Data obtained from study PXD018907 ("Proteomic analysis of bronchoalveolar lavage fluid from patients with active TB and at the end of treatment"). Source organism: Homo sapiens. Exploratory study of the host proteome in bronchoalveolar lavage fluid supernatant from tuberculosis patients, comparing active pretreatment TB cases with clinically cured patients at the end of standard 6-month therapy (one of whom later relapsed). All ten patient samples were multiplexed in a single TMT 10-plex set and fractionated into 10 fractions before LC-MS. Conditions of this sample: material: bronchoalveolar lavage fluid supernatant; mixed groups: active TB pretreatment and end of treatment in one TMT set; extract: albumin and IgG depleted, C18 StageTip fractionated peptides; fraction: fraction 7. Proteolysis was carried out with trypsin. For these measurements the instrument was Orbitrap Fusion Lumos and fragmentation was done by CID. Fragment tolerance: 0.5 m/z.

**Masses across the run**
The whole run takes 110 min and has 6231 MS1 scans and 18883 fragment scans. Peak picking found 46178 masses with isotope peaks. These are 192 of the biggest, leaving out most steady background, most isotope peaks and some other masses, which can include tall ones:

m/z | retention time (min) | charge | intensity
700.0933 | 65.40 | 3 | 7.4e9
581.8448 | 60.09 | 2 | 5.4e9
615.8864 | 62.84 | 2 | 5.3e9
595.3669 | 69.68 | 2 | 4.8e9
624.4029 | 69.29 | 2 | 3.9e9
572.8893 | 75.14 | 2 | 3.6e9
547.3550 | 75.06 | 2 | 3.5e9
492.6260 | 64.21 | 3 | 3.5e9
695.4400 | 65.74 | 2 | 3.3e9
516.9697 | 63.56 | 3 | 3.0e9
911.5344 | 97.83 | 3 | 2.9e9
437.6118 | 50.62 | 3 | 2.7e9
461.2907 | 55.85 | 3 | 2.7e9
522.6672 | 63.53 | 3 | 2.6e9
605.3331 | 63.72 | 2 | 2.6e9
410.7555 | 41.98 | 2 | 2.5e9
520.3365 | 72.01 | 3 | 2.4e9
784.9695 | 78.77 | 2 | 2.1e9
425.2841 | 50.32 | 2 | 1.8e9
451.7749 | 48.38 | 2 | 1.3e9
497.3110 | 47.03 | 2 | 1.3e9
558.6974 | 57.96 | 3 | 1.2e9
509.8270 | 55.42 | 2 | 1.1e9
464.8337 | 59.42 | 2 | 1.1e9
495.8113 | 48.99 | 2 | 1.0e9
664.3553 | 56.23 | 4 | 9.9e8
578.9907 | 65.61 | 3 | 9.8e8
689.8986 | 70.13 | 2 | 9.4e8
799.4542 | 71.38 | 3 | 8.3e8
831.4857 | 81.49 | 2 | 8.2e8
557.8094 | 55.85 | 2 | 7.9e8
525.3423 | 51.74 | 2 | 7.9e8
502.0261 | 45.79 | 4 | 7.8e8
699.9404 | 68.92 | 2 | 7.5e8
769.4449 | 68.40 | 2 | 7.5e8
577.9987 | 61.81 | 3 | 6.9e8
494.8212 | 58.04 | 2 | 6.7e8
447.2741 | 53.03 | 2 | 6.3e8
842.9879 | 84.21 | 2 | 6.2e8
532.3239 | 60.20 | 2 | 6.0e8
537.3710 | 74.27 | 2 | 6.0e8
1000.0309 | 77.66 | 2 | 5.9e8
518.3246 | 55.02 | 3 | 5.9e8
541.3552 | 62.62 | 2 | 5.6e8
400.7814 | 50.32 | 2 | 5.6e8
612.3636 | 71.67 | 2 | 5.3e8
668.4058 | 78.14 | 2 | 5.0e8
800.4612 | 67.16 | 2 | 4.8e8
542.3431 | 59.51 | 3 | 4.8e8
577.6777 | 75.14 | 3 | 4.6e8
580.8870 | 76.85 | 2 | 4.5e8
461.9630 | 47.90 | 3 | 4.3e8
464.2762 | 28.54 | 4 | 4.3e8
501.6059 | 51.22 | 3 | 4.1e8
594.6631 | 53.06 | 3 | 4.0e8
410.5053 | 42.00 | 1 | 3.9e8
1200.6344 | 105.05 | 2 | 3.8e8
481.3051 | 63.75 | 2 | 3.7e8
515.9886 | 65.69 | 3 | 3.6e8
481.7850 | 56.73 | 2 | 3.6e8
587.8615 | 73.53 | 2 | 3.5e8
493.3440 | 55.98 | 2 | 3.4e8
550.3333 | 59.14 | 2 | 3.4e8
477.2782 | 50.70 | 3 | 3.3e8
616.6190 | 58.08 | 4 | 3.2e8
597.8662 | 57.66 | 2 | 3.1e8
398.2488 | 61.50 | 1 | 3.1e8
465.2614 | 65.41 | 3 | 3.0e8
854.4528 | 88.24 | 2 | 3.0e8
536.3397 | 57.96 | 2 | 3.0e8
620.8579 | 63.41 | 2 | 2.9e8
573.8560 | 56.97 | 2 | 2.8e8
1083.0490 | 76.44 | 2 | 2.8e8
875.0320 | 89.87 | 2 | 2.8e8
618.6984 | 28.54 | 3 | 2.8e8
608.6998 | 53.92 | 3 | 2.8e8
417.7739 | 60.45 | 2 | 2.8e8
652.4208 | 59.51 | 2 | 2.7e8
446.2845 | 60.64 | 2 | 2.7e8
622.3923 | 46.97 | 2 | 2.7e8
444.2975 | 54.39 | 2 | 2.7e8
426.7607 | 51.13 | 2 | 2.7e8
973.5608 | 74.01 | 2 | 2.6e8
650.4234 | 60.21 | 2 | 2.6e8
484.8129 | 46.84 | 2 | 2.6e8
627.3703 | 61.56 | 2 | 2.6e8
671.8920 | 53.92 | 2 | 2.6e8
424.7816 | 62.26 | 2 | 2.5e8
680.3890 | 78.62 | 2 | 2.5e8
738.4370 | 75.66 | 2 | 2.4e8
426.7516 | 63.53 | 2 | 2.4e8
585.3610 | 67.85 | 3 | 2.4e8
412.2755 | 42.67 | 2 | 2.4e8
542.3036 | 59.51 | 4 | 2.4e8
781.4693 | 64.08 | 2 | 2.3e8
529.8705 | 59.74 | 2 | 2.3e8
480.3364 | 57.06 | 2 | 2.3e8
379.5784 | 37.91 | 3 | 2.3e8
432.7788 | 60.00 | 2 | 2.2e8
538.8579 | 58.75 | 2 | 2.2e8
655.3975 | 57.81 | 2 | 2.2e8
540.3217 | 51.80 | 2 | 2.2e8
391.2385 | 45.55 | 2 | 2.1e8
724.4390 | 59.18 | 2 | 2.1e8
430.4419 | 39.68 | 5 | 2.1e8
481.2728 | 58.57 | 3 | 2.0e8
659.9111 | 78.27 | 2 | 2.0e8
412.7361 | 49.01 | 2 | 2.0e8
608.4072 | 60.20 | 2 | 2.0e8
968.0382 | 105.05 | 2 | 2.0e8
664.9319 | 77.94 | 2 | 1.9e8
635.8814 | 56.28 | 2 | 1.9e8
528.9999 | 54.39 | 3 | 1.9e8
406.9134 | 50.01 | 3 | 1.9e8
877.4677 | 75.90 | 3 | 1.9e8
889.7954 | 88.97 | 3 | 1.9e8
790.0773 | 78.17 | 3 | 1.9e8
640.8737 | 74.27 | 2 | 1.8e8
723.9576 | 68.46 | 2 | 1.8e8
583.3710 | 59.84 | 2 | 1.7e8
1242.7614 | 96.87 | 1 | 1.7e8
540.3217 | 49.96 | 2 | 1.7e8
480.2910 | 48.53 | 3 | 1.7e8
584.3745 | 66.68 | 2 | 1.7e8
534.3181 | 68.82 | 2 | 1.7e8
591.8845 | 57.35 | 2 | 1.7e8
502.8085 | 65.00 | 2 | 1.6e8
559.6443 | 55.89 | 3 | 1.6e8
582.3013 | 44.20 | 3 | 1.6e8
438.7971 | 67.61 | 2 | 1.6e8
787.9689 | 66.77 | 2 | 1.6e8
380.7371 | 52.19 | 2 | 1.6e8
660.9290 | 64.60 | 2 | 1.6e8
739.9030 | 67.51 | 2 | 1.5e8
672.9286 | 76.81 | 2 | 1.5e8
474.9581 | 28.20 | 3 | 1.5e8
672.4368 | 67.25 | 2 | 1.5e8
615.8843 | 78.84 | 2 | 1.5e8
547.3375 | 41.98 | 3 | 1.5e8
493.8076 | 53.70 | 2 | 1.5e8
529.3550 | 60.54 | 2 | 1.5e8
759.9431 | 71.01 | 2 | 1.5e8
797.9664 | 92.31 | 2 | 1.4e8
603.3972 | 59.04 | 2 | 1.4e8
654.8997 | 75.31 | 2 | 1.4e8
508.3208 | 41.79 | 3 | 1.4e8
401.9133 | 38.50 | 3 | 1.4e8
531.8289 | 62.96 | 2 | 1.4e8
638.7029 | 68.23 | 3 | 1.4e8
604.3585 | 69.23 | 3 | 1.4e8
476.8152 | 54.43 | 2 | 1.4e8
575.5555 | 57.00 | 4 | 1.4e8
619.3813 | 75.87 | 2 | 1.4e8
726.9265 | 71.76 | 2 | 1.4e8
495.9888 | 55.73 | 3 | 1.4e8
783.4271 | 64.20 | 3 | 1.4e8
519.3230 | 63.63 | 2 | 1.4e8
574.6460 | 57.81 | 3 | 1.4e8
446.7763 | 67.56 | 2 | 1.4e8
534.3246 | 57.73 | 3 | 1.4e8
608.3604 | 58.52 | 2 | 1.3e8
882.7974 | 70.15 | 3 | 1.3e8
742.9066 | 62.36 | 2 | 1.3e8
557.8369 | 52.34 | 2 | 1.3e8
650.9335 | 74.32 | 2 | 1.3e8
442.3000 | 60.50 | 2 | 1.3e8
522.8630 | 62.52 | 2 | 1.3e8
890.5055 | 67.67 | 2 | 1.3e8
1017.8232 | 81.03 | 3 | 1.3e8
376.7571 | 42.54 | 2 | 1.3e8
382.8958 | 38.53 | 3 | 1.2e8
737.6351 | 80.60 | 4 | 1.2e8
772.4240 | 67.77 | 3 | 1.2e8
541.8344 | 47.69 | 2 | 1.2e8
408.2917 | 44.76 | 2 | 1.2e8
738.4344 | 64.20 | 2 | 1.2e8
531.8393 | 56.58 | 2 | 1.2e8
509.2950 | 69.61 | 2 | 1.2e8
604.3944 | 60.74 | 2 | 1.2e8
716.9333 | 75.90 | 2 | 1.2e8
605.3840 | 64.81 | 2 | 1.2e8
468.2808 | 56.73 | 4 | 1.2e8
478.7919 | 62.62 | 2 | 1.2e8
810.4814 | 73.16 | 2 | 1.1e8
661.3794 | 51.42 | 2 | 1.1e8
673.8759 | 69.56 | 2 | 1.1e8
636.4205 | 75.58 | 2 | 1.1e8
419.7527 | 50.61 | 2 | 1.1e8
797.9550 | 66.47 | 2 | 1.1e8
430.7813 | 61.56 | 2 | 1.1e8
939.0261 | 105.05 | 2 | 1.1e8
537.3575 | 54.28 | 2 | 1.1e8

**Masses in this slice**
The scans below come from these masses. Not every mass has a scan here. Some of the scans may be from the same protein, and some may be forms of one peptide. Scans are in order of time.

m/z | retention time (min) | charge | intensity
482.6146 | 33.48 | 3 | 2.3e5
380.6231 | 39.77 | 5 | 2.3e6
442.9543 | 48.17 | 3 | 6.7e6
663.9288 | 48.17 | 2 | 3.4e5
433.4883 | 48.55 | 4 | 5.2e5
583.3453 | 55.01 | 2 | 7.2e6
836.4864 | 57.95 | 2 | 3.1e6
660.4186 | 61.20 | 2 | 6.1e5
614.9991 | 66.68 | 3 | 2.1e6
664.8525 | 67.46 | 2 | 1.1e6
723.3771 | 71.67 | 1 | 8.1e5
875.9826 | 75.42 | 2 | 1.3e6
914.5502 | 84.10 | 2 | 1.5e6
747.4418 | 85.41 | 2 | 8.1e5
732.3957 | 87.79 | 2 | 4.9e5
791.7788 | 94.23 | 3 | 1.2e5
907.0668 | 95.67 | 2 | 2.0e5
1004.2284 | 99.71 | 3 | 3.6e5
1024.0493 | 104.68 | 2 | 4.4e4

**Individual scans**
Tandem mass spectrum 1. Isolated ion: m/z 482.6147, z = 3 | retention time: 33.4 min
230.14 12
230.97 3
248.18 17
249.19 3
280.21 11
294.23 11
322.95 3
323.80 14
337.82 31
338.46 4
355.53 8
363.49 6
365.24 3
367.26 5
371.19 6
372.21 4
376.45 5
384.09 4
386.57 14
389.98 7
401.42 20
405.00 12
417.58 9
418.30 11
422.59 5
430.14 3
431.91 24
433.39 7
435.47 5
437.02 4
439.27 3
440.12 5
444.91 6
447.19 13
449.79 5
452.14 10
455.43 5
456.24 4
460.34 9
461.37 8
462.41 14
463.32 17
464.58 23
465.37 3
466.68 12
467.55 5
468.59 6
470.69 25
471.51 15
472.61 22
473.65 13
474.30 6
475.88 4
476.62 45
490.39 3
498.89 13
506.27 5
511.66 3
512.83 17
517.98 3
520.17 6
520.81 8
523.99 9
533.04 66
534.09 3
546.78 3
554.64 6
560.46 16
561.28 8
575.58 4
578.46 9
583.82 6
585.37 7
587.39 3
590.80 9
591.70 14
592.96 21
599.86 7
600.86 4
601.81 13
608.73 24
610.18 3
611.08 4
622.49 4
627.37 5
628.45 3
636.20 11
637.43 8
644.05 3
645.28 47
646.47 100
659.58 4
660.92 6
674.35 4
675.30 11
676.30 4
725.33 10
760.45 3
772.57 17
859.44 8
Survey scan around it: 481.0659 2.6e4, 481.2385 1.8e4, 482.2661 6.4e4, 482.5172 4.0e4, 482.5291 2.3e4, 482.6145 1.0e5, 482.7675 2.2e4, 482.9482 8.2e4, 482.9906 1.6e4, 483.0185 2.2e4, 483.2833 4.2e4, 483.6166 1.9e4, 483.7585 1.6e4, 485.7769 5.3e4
Peptide call: [+229.1629]-K[+229.1629]SPPGVC[+57.0215]SR
Confidence: high
Source protein: Alpha-2-antiplasmin (SERPINF2, P08697)
Labelled peaks: 646.47 (a2), 476.62 (p-H2O³⁺), 337.82 (b2²⁺), 592.96 (b7²⁺), 463.32 (b5²⁺), 512.83 (b6²⁺), 772.57 (y7), 386.57 (y7²⁺ or b3²⁺), 294.23 (b1²⁺), 675.30 (y6), 578.46 (y5), 859.44 (y8), 676.30 (y6+i), 587.39 (b1)

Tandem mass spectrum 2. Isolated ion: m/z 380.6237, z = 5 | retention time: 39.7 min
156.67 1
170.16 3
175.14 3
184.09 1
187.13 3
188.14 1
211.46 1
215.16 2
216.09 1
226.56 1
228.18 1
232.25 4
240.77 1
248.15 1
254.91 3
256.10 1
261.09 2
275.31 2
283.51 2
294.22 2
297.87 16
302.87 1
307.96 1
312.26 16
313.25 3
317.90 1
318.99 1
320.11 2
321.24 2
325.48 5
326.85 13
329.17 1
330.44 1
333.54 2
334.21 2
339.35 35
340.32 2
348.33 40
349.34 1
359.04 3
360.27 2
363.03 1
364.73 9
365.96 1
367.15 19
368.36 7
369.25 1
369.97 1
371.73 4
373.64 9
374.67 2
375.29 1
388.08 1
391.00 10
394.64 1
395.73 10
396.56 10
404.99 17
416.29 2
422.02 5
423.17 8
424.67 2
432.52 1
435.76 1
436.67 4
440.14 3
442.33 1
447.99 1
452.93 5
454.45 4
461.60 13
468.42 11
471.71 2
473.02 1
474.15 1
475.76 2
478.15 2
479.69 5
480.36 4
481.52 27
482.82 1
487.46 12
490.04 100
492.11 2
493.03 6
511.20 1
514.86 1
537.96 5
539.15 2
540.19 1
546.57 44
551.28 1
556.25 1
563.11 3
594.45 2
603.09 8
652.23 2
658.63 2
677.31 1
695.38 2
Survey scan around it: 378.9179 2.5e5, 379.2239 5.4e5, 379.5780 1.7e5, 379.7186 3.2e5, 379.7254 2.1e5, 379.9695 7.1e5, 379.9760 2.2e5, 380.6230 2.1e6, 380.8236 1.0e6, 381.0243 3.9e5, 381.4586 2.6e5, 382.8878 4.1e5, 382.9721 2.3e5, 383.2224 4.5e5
Peptide call: [+229.1629]-HLNTLLGERPVQHR
Confidence: high
Source protein: Macrophage-capping protein (CAPG, P40121)
Labelled peaks: 490.04 (b7²⁺ or y8²⁺), 546.57 (y9²⁺), 348.33 (b4²⁺), 339.35 (a1), 367.15 (b1), 404.99 (b5²⁺), 297.87 (b3²⁺), 312.26 (y2), 326.85 (y8³⁺), 461.60 (y7²⁺ or b6²⁺), 487.46 (b11³⁺), 364.73 (y9³⁺), 423.17 (y3-NH3), 603.09 (y10²⁺), 480.36 (b2), 175.14 (y1), 440.14 (y3), 695.38 (b4)

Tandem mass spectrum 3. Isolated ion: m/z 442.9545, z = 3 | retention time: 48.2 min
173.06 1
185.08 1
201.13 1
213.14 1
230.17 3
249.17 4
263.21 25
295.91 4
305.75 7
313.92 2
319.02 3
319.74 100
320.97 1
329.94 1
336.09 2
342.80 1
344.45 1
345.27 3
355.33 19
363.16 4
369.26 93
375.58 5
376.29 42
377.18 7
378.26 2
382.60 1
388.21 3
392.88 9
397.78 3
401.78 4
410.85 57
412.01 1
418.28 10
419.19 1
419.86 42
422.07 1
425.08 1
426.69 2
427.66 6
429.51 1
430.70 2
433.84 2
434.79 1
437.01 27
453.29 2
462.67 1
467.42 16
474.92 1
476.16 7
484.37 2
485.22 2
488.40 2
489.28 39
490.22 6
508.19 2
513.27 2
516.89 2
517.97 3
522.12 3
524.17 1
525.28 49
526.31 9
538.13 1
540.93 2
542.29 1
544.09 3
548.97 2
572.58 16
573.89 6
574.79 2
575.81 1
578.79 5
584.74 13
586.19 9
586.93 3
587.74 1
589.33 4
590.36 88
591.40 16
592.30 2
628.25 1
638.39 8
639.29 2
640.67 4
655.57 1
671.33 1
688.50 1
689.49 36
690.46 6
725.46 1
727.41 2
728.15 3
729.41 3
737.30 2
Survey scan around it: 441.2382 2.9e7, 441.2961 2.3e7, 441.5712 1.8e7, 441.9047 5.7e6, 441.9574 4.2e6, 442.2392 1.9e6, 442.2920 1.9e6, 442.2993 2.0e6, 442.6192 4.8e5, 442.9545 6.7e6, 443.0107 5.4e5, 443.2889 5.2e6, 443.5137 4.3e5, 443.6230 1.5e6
Peptide call: [+229.1629]-SAHIVTLK[+229.1629]
Confidence: high
Source protein: Attractin (ATRN, O75882)
Labelled peaks: 319.74 (b4²⁺), 369.26 (b5²⁺), 590.36 (y3), 410.85 (b6-H2O²⁺), 525.28 (b3), 419.86 (b6²⁺), 376.29 (y1), 489.28 (y2), 689.49 (y4), 437.01 (p-H2O³⁺), 263.21 (b3²⁺), 467.42 (b7-H2O²⁺), 591.40 (y3+i), 526.31 (b3+i), 392.88 (y5-H2O²⁺), 638.39 (b4), 377.18 (y1+i), 690.46 (y4+i), 490.22 (y2+i), 401.78 (y5²⁺), 345.27 (y4²⁺), 388.21 (b2), 639.29 (b4+i)

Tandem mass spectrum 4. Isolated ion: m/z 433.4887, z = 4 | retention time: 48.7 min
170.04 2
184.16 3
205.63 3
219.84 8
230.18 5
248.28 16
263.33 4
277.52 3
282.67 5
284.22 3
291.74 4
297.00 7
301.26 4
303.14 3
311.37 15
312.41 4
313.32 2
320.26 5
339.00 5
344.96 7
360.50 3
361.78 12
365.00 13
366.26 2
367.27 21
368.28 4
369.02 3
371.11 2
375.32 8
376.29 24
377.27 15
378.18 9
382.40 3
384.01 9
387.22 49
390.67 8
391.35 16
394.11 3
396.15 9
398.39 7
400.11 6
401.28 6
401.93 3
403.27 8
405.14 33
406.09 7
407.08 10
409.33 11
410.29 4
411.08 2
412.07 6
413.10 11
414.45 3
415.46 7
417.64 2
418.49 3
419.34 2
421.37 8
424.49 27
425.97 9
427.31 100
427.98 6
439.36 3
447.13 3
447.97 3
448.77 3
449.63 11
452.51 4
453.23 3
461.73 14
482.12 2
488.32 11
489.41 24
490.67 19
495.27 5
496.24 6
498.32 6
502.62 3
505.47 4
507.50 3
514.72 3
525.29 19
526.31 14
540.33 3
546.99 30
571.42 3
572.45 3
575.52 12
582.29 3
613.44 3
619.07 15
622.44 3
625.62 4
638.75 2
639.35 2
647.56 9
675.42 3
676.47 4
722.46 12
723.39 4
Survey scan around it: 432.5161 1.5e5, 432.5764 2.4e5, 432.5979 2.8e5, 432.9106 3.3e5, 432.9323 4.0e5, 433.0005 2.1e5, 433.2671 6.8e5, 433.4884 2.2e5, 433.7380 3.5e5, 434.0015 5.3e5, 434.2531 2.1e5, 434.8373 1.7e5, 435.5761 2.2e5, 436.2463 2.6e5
Peptide call: [+229.1629]-HAGSGPC[+57.0215]LPHLLSR
Confidence: high
Source protein: Alpha-2-antiplasmin (SERPINF2, P08697)
Labelled peaks: 546.99 (y9²⁺), 367.27 (b1), 248.28 (b3²⁺), 619.07 (y11²⁺), 575.52 (y10²⁺), 361.78 (y6²⁺), 722.46 (y6), 413.10 (y11³⁺), 488.32 (y4), 647.56 (y12²⁺), 219.84 (b2²⁺), 375.32 (y3), 495.27 (b3), 368.28 (b1+i), 723.39 (y6+i), 582.29 (b4), 639.35 (b5)

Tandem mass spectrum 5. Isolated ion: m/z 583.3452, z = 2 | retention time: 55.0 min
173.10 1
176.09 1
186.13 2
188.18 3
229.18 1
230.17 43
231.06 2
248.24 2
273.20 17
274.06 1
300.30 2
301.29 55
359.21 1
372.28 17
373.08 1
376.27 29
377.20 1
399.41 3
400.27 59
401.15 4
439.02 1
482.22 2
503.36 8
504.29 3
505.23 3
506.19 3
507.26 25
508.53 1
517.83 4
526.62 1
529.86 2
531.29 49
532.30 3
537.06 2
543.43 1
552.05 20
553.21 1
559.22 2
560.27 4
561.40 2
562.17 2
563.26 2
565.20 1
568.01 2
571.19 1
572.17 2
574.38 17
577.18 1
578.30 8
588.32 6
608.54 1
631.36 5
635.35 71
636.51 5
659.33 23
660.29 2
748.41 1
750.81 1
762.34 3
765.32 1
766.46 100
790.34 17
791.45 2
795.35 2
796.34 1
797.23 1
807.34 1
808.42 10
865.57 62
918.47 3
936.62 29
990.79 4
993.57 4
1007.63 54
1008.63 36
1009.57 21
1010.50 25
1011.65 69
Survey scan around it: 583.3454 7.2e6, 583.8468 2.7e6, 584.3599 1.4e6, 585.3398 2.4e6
Peptide call: [+229.1629]-AVMGAMK[+229.1629]
Confidence: high
Source protein: Xaa-Pro dipeptidase (PEPD, P12955)
Labelled peaks: 766.46 (y5), 635.35 (y4), 865.57 (y6), 400.27 (b2), 301.29 (b1), 531.29 (b3), 376.27 (y1), 507.26 (y2), 659.33 (b5), 790.34 (b6), 273.20 (a1), 372.28 (a2), 574.38 (p-H2O²⁺), 578.30 (y3), 503.36 (a3), 588.32 (b4), 636.51 (y4+i), 631.36 (a5), 401.15 (b2+i), 762.34 (a6), 532.30 (b3+i), 660.29 (b5+i), 791.45 (b6+i), 377.20 (y1+i)

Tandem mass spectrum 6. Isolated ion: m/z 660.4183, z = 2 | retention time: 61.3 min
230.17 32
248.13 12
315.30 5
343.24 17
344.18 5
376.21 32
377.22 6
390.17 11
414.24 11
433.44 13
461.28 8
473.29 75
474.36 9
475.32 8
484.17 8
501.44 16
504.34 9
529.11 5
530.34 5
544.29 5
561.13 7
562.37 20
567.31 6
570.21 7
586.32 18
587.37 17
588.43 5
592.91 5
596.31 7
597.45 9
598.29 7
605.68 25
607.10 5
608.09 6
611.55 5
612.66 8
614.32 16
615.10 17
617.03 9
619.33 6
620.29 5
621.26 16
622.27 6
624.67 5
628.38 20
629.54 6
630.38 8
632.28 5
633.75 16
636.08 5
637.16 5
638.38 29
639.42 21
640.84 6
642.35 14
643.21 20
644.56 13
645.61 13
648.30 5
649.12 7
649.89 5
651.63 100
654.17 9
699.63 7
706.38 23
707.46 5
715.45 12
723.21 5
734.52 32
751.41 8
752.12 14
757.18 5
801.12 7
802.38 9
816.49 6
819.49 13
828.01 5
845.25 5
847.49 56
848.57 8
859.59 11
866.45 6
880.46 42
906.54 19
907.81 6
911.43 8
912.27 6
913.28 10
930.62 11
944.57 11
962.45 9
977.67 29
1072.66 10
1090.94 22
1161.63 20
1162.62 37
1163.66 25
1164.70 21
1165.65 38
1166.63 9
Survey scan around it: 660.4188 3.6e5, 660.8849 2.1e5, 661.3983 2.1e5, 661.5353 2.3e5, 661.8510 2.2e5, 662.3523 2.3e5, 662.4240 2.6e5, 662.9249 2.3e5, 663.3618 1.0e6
Peptide call: [+229.1629]-LASLTTQK[+229.1629]
Confidence: high
Source protein: Attractin (ATRN, O75882)
Labelled peaks: 651.63 (p-H2O²⁺), 473.29 (a3), 376.21 (y1), 977.67 (y7), 706.38 (y4), 906.54 (y6), 343.24 (b1), 501.44 (b3), 614.32 (b4), 819.49 (y5), 715.45 (b5), 944.57 (b7), 414.24 (b2), 504.34 (y2), 596.31 (b4-H2O), 377.22 (y1+i), 816.49 (b6), 315.30 (a1), 707.46 (y4+i)

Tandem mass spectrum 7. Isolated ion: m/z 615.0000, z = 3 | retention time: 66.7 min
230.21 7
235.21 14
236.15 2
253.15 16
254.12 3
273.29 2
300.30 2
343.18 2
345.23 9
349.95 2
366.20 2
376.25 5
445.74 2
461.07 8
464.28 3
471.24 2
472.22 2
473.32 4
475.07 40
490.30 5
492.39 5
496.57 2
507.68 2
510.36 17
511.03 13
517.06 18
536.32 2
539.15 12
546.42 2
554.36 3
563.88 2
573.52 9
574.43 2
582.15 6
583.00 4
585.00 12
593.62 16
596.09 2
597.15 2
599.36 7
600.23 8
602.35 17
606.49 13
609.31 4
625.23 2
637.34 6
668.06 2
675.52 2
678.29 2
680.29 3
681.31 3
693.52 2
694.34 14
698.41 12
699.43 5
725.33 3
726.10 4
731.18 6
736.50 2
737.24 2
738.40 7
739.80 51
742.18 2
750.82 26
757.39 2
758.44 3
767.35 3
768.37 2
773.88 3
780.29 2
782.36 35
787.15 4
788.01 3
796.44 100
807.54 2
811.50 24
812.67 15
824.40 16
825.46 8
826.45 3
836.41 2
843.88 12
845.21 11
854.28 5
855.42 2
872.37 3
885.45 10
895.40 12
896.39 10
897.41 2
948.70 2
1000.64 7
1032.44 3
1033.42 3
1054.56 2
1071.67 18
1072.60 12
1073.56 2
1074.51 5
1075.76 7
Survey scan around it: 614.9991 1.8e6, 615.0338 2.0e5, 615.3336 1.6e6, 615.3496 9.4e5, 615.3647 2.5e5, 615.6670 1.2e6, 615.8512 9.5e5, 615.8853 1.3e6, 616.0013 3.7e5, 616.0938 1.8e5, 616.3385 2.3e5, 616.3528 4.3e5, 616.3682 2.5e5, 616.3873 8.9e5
Peptide call: [+229.1629]-LQQVLHAGSGPC[+57.0215]LPH
Confidence: high
Source protein: Alpha-2-antiplasmin (SERPINF2, P08697)
Labelled peaks: 739.80 (b12²⁺), 475.07 (b6²⁺), 750.82 (y14²⁺), 811.50 (b5), 517.06 (y10²⁺), 510.36 (b7²⁺), 253.15 (y2), 824.40 (y8), 812.67 (b5+i), 895.40 (y9), 698.41 (b4), 539.15 (b8²⁺), 573.52 (y11²⁺ or b9-H2O²⁺), 825.46 (y8+i), 599.36 (b3), 699.43 (b4+i), 767.35 (y7), 680.29 (y6), 1032.44 (y10), 948.70 (b6), 471.24 (b2)

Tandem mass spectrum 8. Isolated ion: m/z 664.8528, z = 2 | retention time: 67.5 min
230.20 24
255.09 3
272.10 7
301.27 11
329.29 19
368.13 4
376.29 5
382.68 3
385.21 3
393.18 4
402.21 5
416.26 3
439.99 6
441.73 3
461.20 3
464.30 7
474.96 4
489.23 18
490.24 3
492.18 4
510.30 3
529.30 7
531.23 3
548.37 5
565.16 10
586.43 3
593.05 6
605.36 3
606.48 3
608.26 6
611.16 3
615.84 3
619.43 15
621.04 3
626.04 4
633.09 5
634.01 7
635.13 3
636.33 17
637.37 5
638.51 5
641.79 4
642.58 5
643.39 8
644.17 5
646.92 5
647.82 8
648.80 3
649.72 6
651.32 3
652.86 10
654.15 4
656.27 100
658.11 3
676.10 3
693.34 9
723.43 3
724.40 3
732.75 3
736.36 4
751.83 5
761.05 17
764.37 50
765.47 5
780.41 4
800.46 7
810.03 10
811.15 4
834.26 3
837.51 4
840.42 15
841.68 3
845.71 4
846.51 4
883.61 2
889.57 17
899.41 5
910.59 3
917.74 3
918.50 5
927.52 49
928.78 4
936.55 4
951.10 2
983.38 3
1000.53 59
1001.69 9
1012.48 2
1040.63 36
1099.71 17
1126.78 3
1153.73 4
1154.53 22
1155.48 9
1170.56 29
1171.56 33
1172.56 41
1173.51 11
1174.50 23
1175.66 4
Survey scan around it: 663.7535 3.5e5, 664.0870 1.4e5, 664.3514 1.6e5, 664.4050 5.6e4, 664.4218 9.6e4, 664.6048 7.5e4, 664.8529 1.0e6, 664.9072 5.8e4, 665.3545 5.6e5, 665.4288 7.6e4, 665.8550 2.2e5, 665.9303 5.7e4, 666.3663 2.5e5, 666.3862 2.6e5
Peptide call: [+229.1629]-VC[+57.0215]FQYLNR
Confidence: high
Source protein: Protein-arginine deiminase type-2 (PADI2, Q9Y2J8)
Labelled peaks: 656.27 (p-H2O²⁺), 1000.53 (y7), 764.37 (b4), 927.52 (b5), 1040.63 (b6), 1154.53 (b7), 329.29 (b1), 489.23 (b2), 636.33 (b3), 840.42 (y6), 301.27 (a1), 565.16 (y4), 693.34 (y5), 1001.69 (y7+i), 1155.48 (b7+i), 272.10 (y2-NH3), 608.26 (a3), 402.21 (y3), 637.37 (b3+i), 765.47 (b4+i), 490.24 (b2+i), 983.38 (y7-NH3), 461.20 (a2), 385.21 (y3-NH3)

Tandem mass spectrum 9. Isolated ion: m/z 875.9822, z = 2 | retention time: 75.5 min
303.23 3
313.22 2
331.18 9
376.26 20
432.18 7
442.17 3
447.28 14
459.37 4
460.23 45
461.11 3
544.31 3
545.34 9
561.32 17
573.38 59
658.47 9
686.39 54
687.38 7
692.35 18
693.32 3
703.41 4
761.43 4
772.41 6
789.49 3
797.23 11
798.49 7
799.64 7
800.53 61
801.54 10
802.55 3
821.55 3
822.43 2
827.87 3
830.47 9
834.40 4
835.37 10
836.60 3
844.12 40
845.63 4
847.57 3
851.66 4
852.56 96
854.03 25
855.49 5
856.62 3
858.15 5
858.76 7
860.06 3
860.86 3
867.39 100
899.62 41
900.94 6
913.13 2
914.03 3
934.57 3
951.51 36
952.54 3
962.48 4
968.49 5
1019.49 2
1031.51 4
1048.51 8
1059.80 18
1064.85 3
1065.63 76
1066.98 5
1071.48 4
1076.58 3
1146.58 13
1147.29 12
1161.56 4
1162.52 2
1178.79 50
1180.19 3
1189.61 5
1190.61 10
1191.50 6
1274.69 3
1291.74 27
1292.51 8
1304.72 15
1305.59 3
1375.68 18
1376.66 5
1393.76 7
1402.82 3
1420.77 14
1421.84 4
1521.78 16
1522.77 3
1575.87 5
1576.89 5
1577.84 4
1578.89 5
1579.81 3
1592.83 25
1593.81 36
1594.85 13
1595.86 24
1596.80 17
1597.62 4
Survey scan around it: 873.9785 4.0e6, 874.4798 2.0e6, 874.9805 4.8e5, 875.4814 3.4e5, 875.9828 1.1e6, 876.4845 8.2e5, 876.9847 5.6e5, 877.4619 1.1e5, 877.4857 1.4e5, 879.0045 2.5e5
Peptide call: [+229.1629]-TELLNVC[+57.0215]MNAK[+229.1629]
Confidence: high
Source protein: Folate receptor alpha (FOLR1, P15328)
Labelled peaks: 867.39 (p-H2O²⁺), 852.56 (y5), 1065.63 (y7), 800.53 (b5), 573.38 (b3), 686.39 (b4), 1178.79 (y8), 460.23 (b2), 899.62 (b6), 951.51 (y6), 1291.74 (y9), 376.26 (y1), 692.35 (y4), 1375.68 (b10), 561.32 (y3), 1304.72 (b9), 1420.77 (y10), 447.28 (y2), 835.37 (y5-NH3), 801.54 (b5+i), 1190.61 (b8), 658.47 (a4), 331.18 (b1), 545.34 (a3), 1048.51 (y7-NH3), 687.38 (b4+i), 1191.50 (b8+i), 1376.66 (b10+i), 834.40 (y5-H2O), 1161.56 (y8-NH3), 1421.84 (y10+i), 303.23 (a1), 1274.69 (y9-NH3), 1305.59 (b9+i), 952.54 (y6+i), 1402.82 (y10-H2O), 934.57 (y6-NH3), 693.32 (y4+i), 461.11 (b2+i), 544.31 (y3-NH3), 1162.52 (y8-NH3+i)

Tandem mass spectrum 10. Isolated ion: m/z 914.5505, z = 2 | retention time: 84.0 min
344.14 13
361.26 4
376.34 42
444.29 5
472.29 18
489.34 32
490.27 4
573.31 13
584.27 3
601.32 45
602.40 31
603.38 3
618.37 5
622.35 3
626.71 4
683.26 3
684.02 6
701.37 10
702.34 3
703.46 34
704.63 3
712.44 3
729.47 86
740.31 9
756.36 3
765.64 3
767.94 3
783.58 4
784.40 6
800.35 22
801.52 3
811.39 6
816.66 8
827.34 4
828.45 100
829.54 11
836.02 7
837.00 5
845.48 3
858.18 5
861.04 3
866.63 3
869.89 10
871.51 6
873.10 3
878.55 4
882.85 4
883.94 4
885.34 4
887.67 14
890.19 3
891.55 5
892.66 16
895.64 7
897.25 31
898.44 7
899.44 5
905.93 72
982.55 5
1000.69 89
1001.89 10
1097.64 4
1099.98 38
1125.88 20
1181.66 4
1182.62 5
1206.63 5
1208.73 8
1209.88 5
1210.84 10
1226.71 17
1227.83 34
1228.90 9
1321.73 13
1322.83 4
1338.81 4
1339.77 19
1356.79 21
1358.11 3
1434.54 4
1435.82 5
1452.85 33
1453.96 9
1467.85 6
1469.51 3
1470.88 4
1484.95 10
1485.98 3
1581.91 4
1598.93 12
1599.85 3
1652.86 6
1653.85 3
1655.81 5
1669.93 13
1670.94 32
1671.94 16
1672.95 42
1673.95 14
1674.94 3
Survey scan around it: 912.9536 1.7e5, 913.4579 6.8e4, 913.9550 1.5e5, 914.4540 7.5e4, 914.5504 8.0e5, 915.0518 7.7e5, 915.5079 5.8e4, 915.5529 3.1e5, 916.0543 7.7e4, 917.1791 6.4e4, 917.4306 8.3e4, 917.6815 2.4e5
Peptide call: [+229.1629]-NQEQVSPLTLLK[+229.1629]
Confidence: high
Source protein: Alpha-2-antiplasmin (SERPINF2, P08697)
Labelled peaks: 828.45 (b5), 1000.69 (y7), 729.47 (b4), 905.93 (p-H2O²⁺), 601.32 (b3), 376.34 (y1), 1099.98 (y8), 1227.83 (y9), 703.46 (y4), 1452.85 (b11), 489.34 (y2), 800.35 (a5), 1356.79 (y10), 1339.77 (b10), 472.29 (b2), 1226.71 (b9), 344.14 (b1), 1321.73 (b10-H2O), 573.31 (a3), 829.54 (b5+i), 1210.84 (y9-NH3), 1484.95 (y11), 701.37 (a4), 1453.96 (b11+i), 1228.90 (y9+i), 1208.73 (b9-H2O), 816.66 (y5), 895.64 (y6-H2O), 1467.85 (y11-NH3), 811.39 (b5-NH3), 444.29 (a2), 1435.82 (b11-NH3), 1097.64 (a8), 490.27 (y2+i), 1338.81 (y10-H2O), 704.63 (y4+i), 1485.98 (y11+i), 584.27 (b3-NH3), 712.44 (b4-NH3)

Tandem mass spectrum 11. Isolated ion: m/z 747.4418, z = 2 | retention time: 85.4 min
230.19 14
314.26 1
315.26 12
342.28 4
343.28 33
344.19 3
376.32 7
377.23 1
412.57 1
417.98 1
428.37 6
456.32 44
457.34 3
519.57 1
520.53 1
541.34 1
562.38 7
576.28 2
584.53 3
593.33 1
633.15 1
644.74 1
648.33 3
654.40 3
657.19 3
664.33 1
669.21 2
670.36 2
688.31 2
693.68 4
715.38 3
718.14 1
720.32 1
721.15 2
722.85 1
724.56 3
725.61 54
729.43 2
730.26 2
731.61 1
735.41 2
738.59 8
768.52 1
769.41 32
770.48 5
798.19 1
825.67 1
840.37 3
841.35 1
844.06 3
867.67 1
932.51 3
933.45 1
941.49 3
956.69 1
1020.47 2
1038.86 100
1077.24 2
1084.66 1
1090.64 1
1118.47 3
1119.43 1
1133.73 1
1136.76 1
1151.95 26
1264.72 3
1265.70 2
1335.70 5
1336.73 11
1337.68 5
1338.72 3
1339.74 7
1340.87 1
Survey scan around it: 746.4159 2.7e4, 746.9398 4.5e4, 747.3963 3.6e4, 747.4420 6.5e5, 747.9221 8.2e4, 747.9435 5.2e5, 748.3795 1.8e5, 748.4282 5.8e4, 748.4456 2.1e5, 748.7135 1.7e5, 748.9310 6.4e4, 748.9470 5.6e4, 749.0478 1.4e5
Peptide call: [+229.1629]-IIPTDYWK[+229.1629]
Confidence: high
Source protein: Xaa-Pro aminopeptidase 1 (XPNPEP1, Q9NQW7)
Labelled peaks: 1038.86 (y6), 725.61 (y3), 456.32 (b2), 343.28 (b1), 769.41 (b5), 1151.95 (y7), 315.26 (a1), 738.59 (p-H2O²⁺), 562.38 (y2), 376.32 (y1), 428.37 (a2), 770.48 (b5+i), 840.37 (y4), 932.51 (b6), 457.34 (b2+i), 941.49 (y5), 1118.47 (b7), 654.40 (b4), 576.28 (y7²⁺), 1020.47 (y6-H2O), 841.35 (y4+i), 933.45 (b6+i), 377.23 (y1+i), 1119.43 (b7+i)

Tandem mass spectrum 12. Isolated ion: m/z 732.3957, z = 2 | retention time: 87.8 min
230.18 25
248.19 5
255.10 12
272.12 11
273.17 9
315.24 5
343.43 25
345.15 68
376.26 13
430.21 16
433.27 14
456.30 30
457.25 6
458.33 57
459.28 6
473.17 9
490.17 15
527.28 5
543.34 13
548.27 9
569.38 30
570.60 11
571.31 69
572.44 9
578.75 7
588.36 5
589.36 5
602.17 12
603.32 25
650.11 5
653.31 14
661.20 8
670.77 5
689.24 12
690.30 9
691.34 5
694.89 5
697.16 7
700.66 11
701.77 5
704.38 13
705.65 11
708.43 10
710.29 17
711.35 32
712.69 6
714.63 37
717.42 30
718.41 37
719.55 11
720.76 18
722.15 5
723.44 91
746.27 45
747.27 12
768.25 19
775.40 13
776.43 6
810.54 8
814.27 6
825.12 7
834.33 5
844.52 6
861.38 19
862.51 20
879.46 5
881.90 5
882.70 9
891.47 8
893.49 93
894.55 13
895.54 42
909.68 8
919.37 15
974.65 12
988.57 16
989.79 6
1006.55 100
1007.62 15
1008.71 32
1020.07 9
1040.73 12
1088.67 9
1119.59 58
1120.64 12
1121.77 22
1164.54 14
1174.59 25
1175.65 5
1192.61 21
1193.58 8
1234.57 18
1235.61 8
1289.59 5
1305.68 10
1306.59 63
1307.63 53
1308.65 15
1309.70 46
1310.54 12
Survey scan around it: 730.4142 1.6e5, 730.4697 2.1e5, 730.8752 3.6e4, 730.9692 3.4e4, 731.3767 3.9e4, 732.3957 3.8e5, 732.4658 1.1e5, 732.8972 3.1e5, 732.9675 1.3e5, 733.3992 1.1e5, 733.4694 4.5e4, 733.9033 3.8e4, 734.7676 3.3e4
Peptide call: [+229.1629]-DLLFGSGSWPR
Confidence: high
Source protein: Beta-hexosaminidase subunit alpha (HEXA, P06865)
Labelled peaks: 1006.55 (y9), 893.49 (y8), 723.44 (p-H2O²⁺), 571.31 (b3), 345.15 (b1), 1119.59 (y10), 458.33 (y3 or b2), 746.27 (y7), 718.41 (b4), 1174.59 (b9-H2O), 1192.61 (b9), 862.51 (b6), 430.21 (a2), 988.57 (b8-H2O), 1007.62 (y9+i), 919.37 (b7), 543.34 (a3), 894.55 (y8+i), 775.40 (b5), 602.17 (y5), 255.10 (y2-NH3), 747.27 (y7+i), 1120.64 (y10+i), 689.24 (y6), 272.12 (y2), 719.55 (b4+i), 572.44 (b3+i), 1193.58 (b9+i), 891.47 (a7), 776.43 (b5+i), 844.52 (b6-H2O), 1289.59 (b10), 527.28 (y4-H2O), 1175.65 (b9-H2O+i)

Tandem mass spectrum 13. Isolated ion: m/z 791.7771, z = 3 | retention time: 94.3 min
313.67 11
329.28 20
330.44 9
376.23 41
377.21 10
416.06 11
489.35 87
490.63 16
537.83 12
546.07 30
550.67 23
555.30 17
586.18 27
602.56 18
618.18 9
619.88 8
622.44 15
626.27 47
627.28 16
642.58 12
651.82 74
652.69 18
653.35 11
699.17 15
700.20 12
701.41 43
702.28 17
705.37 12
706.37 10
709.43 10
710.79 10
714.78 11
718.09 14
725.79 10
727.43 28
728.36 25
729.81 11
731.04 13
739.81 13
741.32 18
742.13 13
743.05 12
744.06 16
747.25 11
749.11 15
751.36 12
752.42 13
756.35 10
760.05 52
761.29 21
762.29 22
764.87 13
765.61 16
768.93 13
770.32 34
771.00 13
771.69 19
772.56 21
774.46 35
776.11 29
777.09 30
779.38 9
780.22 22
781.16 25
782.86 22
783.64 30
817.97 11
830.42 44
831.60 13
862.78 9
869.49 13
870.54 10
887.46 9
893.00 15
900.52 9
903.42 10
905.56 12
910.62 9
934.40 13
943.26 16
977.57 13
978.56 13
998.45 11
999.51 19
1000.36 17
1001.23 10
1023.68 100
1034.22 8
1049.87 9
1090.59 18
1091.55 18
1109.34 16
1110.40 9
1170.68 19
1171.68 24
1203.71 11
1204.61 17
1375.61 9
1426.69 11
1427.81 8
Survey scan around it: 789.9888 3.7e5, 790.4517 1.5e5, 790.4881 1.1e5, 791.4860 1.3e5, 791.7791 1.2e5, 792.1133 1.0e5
Peptide call: [+229.1629]-VPEFQFLIGDEAATHLK[+229.1629]
Confidence: high
Source protein: Mannose-6-phosphate isomerase (MPI, P34949)
Labelled peaks: 489.35 (y2), 626.27 (y3), 830.42 (b5), 376.23 (y1), 727.43 (y4), 772.56 (y12²⁺), 329.28 (b1), 1170.68 (y9), 999.51 (b16²⁺), 1090.59 (b7), 602.56 (b8²⁺), 555.30 (b3), 627.28 (y3+i), 831.60 (b5+i), 977.57 (b6), 869.49 (y6), 642.58 (y10²⁺), 1203.71 (b8), 709.43 (y4-H2O), 377.21 (y1+i), 1375.61 (b10)

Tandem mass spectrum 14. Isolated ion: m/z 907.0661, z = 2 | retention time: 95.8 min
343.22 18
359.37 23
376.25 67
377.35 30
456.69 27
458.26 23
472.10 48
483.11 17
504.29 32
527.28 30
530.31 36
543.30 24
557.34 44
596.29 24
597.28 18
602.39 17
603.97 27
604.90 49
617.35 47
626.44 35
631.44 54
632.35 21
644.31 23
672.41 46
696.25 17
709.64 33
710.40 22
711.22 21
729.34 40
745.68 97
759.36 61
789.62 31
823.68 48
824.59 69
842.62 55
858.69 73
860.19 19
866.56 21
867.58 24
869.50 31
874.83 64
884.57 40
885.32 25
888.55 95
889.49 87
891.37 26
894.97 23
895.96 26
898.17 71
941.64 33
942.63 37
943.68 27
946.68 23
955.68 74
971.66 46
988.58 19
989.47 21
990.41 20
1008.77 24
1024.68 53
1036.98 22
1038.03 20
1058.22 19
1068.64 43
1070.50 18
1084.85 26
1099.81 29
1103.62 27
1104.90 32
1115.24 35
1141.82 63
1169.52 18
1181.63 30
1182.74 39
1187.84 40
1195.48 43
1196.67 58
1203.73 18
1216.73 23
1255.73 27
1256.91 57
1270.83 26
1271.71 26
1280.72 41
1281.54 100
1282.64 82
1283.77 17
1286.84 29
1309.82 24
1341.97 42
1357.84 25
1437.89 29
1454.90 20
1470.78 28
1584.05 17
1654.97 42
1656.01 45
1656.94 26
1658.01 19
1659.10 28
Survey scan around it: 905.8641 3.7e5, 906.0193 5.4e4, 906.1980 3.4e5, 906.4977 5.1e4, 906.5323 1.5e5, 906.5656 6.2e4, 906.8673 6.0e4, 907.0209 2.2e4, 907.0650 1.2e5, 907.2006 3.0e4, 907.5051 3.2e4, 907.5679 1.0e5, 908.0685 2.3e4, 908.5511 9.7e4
Peptide call: [+229.1629]-ELAEGLLLQIQK[+229.1629]
Confidence: high
Source protein: NLR family CARD domain-containing protein 4 (NLRC4, Q9NPP4)
Labelled peaks: 745.68 (y4), 955.68 (b7), 858.69 (y5), 898.17 (p-H2O²⁺), 376.25 (y1), 1141.82 (y8), 1196.67 (b9), 842.62 (b6), 472.10 (b2), 617.35 (y3), 672.41 (b4), 971.66 (y6), 1068.64 (b8), 1341.97 (y10), 729.34 (b5), 504.29 (y2), 1437.89 (b11), 1270.83 (y9), 1271.71 (y9+i), 1084.85 (y7), 543.30 (b3), 1309.82 (b10), 359.37 (b1 or y1-NH3), 644.31 (a4), 1454.90 (y11)

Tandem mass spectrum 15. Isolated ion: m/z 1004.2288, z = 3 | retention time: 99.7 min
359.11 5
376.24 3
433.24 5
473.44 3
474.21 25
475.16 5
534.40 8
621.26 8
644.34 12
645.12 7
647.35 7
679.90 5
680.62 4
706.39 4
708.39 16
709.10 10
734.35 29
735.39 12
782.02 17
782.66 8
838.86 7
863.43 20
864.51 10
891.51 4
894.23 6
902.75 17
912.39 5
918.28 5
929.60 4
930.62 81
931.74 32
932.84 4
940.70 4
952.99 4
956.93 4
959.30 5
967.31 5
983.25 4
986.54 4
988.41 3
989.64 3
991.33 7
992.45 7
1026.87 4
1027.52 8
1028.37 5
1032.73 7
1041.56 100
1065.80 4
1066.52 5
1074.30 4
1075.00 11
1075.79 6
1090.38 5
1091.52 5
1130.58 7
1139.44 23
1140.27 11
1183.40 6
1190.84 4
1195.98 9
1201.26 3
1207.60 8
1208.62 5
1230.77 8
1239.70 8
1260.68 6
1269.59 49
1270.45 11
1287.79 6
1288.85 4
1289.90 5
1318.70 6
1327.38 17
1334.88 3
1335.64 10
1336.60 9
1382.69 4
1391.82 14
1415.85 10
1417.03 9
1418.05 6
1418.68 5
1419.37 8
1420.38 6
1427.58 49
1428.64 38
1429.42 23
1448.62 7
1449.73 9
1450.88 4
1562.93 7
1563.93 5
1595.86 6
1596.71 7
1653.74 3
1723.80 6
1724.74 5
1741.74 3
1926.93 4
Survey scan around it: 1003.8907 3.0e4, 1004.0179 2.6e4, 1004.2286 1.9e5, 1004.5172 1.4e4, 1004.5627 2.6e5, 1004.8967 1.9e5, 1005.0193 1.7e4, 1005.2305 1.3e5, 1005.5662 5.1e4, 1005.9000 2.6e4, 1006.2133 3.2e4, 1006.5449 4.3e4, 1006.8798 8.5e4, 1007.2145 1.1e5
Peptide call: [+229.1629]-EDFLEQSEQLFGAK[+229.1629]PVSLTGK[+229.1629]
Confidence: high
Source protein: Alpha-2-antiplasmin (SERPINF2, P08697)
Labelled peaks: 930.62 (y7), 1269.59 (y19²⁺), 931.74 (y7+i), 734.35 (b4 or y5), 474.21 (b2), 1139.44 (y17²⁺ or b16²⁺), 863.43 (b5), 782.02 (y11²⁺), 902.75 (y13²⁺), 708.39 (y10²⁺), 1075.00 (y16²⁺), 1415.85 (y10), 1335.64 (b9), 864.51 (b5+i), 1417.03 (y10+i), 1336.60 (b9+i), 1195.98 (y18²⁺), 1207.60 (b8), 621.26 (b3), 534.40 (y3), 1596.71 (b11+i), 1562.93 (y11), 1448.62 (b10), 647.35 (y4), 1595.86 (b11), 1287.79 (y8), 1723.80 (b13), 433.24 (y2), 475.16 (b2+i), 1289.90 (b19²⁺), 1724.74 (b13+i), 1563.93 (y11+i), 1208.62 (b8+i), 359.11 (b1), 679.90 (y9²⁺), 1288.85 (y8+i), 706.39 (a4), 376.24 (y1)

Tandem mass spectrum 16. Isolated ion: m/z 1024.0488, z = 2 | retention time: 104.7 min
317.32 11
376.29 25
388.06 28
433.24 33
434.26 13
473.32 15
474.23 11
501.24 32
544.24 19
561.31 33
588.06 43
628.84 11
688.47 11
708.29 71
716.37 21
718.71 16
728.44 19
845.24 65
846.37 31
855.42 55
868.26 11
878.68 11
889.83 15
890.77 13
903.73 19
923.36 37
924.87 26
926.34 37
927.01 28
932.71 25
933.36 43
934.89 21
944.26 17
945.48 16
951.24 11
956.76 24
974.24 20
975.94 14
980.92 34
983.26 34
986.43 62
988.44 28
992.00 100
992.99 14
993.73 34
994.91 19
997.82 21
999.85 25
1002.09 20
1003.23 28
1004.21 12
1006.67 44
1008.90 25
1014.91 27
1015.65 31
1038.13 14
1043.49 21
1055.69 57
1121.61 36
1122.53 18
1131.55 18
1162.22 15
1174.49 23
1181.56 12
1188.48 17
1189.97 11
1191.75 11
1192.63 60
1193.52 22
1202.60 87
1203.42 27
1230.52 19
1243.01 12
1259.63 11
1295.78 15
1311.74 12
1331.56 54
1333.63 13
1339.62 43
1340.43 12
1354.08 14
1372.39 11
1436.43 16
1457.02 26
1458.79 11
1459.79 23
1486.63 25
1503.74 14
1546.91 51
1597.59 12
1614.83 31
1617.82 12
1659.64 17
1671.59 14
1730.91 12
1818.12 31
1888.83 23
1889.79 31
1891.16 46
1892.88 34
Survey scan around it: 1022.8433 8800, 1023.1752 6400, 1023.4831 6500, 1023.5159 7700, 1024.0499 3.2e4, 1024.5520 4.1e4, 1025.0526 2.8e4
Peptide call: [+229.1629]-SALSQEFEAFFQGK[+229.1629]
Confidence: high
Source protein: NLR family CARD domain-containing protein 4 (NLRC4, Q9NPP4)
Labelled peaks: 1202.60 (y8), 708.29 (y4), 845.24 (b6), 1192.63 (b9), 1055.69 (y7), 855.42 (y5), 1331.56 (y9), 1546.91 (y11), 588.06 (b4), 1339.62 (b10), 926.34 (y6), 1121.61 (b8), 561.31 (y3), 433.24 (y2), 501.24 (b3), 846.37 (b6+i), 1614.83 (b12), 388.06 (b2), 1014.91 (p-H2O²⁺), 1203.42 (y8+i), 1486.63 (b11), 376.29 (y1), 1459.79 (y10), 1174.49 (b9-H2O), 1193.52 (b9+i), 716.37 (b5), 544.24 (y3-NH3), 1122.53 (b8+i), 1659.64 (y12), 473.32 (a3), 1671.59 (b13), 434.26 (y2+i), 1730.91 (y13), 1340.43 (b10+i), 688.47 (a5), 317.32 (b1)

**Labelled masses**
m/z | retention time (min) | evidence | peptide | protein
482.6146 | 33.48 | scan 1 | [+229.1629]-K[+229.1629]SPPGVC[+57.0215]SR | SERPINF2
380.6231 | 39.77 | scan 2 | [+229.1629]-HLNTLLGERPVQHR | CAPG
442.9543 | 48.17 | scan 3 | [+229.1629]-SAHIVTLK[+229.1629] | ATRN
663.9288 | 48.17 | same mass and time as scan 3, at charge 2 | [+229.1629]-SAHIVTLK[+229.1629] | ATRN
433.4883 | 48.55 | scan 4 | [+229.1629]-HAGSGPC[+57.0215]LPHLLSR | SERPINF2
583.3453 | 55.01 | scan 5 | [+229.1629]-AVMGAMK[+229.1629] | PEPD
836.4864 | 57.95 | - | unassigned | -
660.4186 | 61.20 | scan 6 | [+229.1629]-LASLTTQK[+229.1629] | ATRN
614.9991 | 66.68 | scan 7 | [+229.1629]-LQQVLHAGSGPC[+57.0215]LPH | SERPINF2
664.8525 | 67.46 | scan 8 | [+229.1629]-VC[+57.0215]FQYLNR | PADI2
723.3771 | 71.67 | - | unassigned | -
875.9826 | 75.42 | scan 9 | [+229.1629]-TELLNVC[+57.0215]MNAK[+229.1629] | FOLR1
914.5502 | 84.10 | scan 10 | [+229.1629]-NQEQVSPLTLLK[+229.1629] | SERPINF2
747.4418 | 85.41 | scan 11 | [+229.1629]-IIPTDYWK[+229.1629] | XPNPEP1
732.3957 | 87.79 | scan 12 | [+229.1629]-DLLFGSGSWPR | HEXA
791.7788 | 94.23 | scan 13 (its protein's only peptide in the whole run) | [+229.1629]-VPEFQFLIGDEAATHLK[+229.1629] | MPI (rests on one peptide)
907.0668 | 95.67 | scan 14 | [+229.1629]-ELAEGLLLQIQK[+229.1629] | NLRC4
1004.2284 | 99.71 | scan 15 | [+229.1629]-EDFLEQSEQLFGAK[+229.1629]PVSLTGK[+229.1629] | SERPINF2
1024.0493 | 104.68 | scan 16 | [+229.1629]-SALSQEFEAFFQGK[+229.1629] | NLRC4

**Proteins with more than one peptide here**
- Scans 1, 4, 7, 10 and 15: 5 peptides of Alpha-2-antiplasmin (SERPINF2, P08697). These scans cover residues 40-51, 64-72, 132-150 and 176-196 of its 491 residues.
- Scans 3 and 6: 2 peptides of Attractin (ATRN, O75882). These scans cover residues 448-455 and 823-830 of its 1429 residues.
- Scans 14 and 16: 2 peptides of NLR family CARD domain-containing protein 4 (NLRC4, Q9NPP4). These scans cover residues 316-327 and 569-582 of its 1024 residues.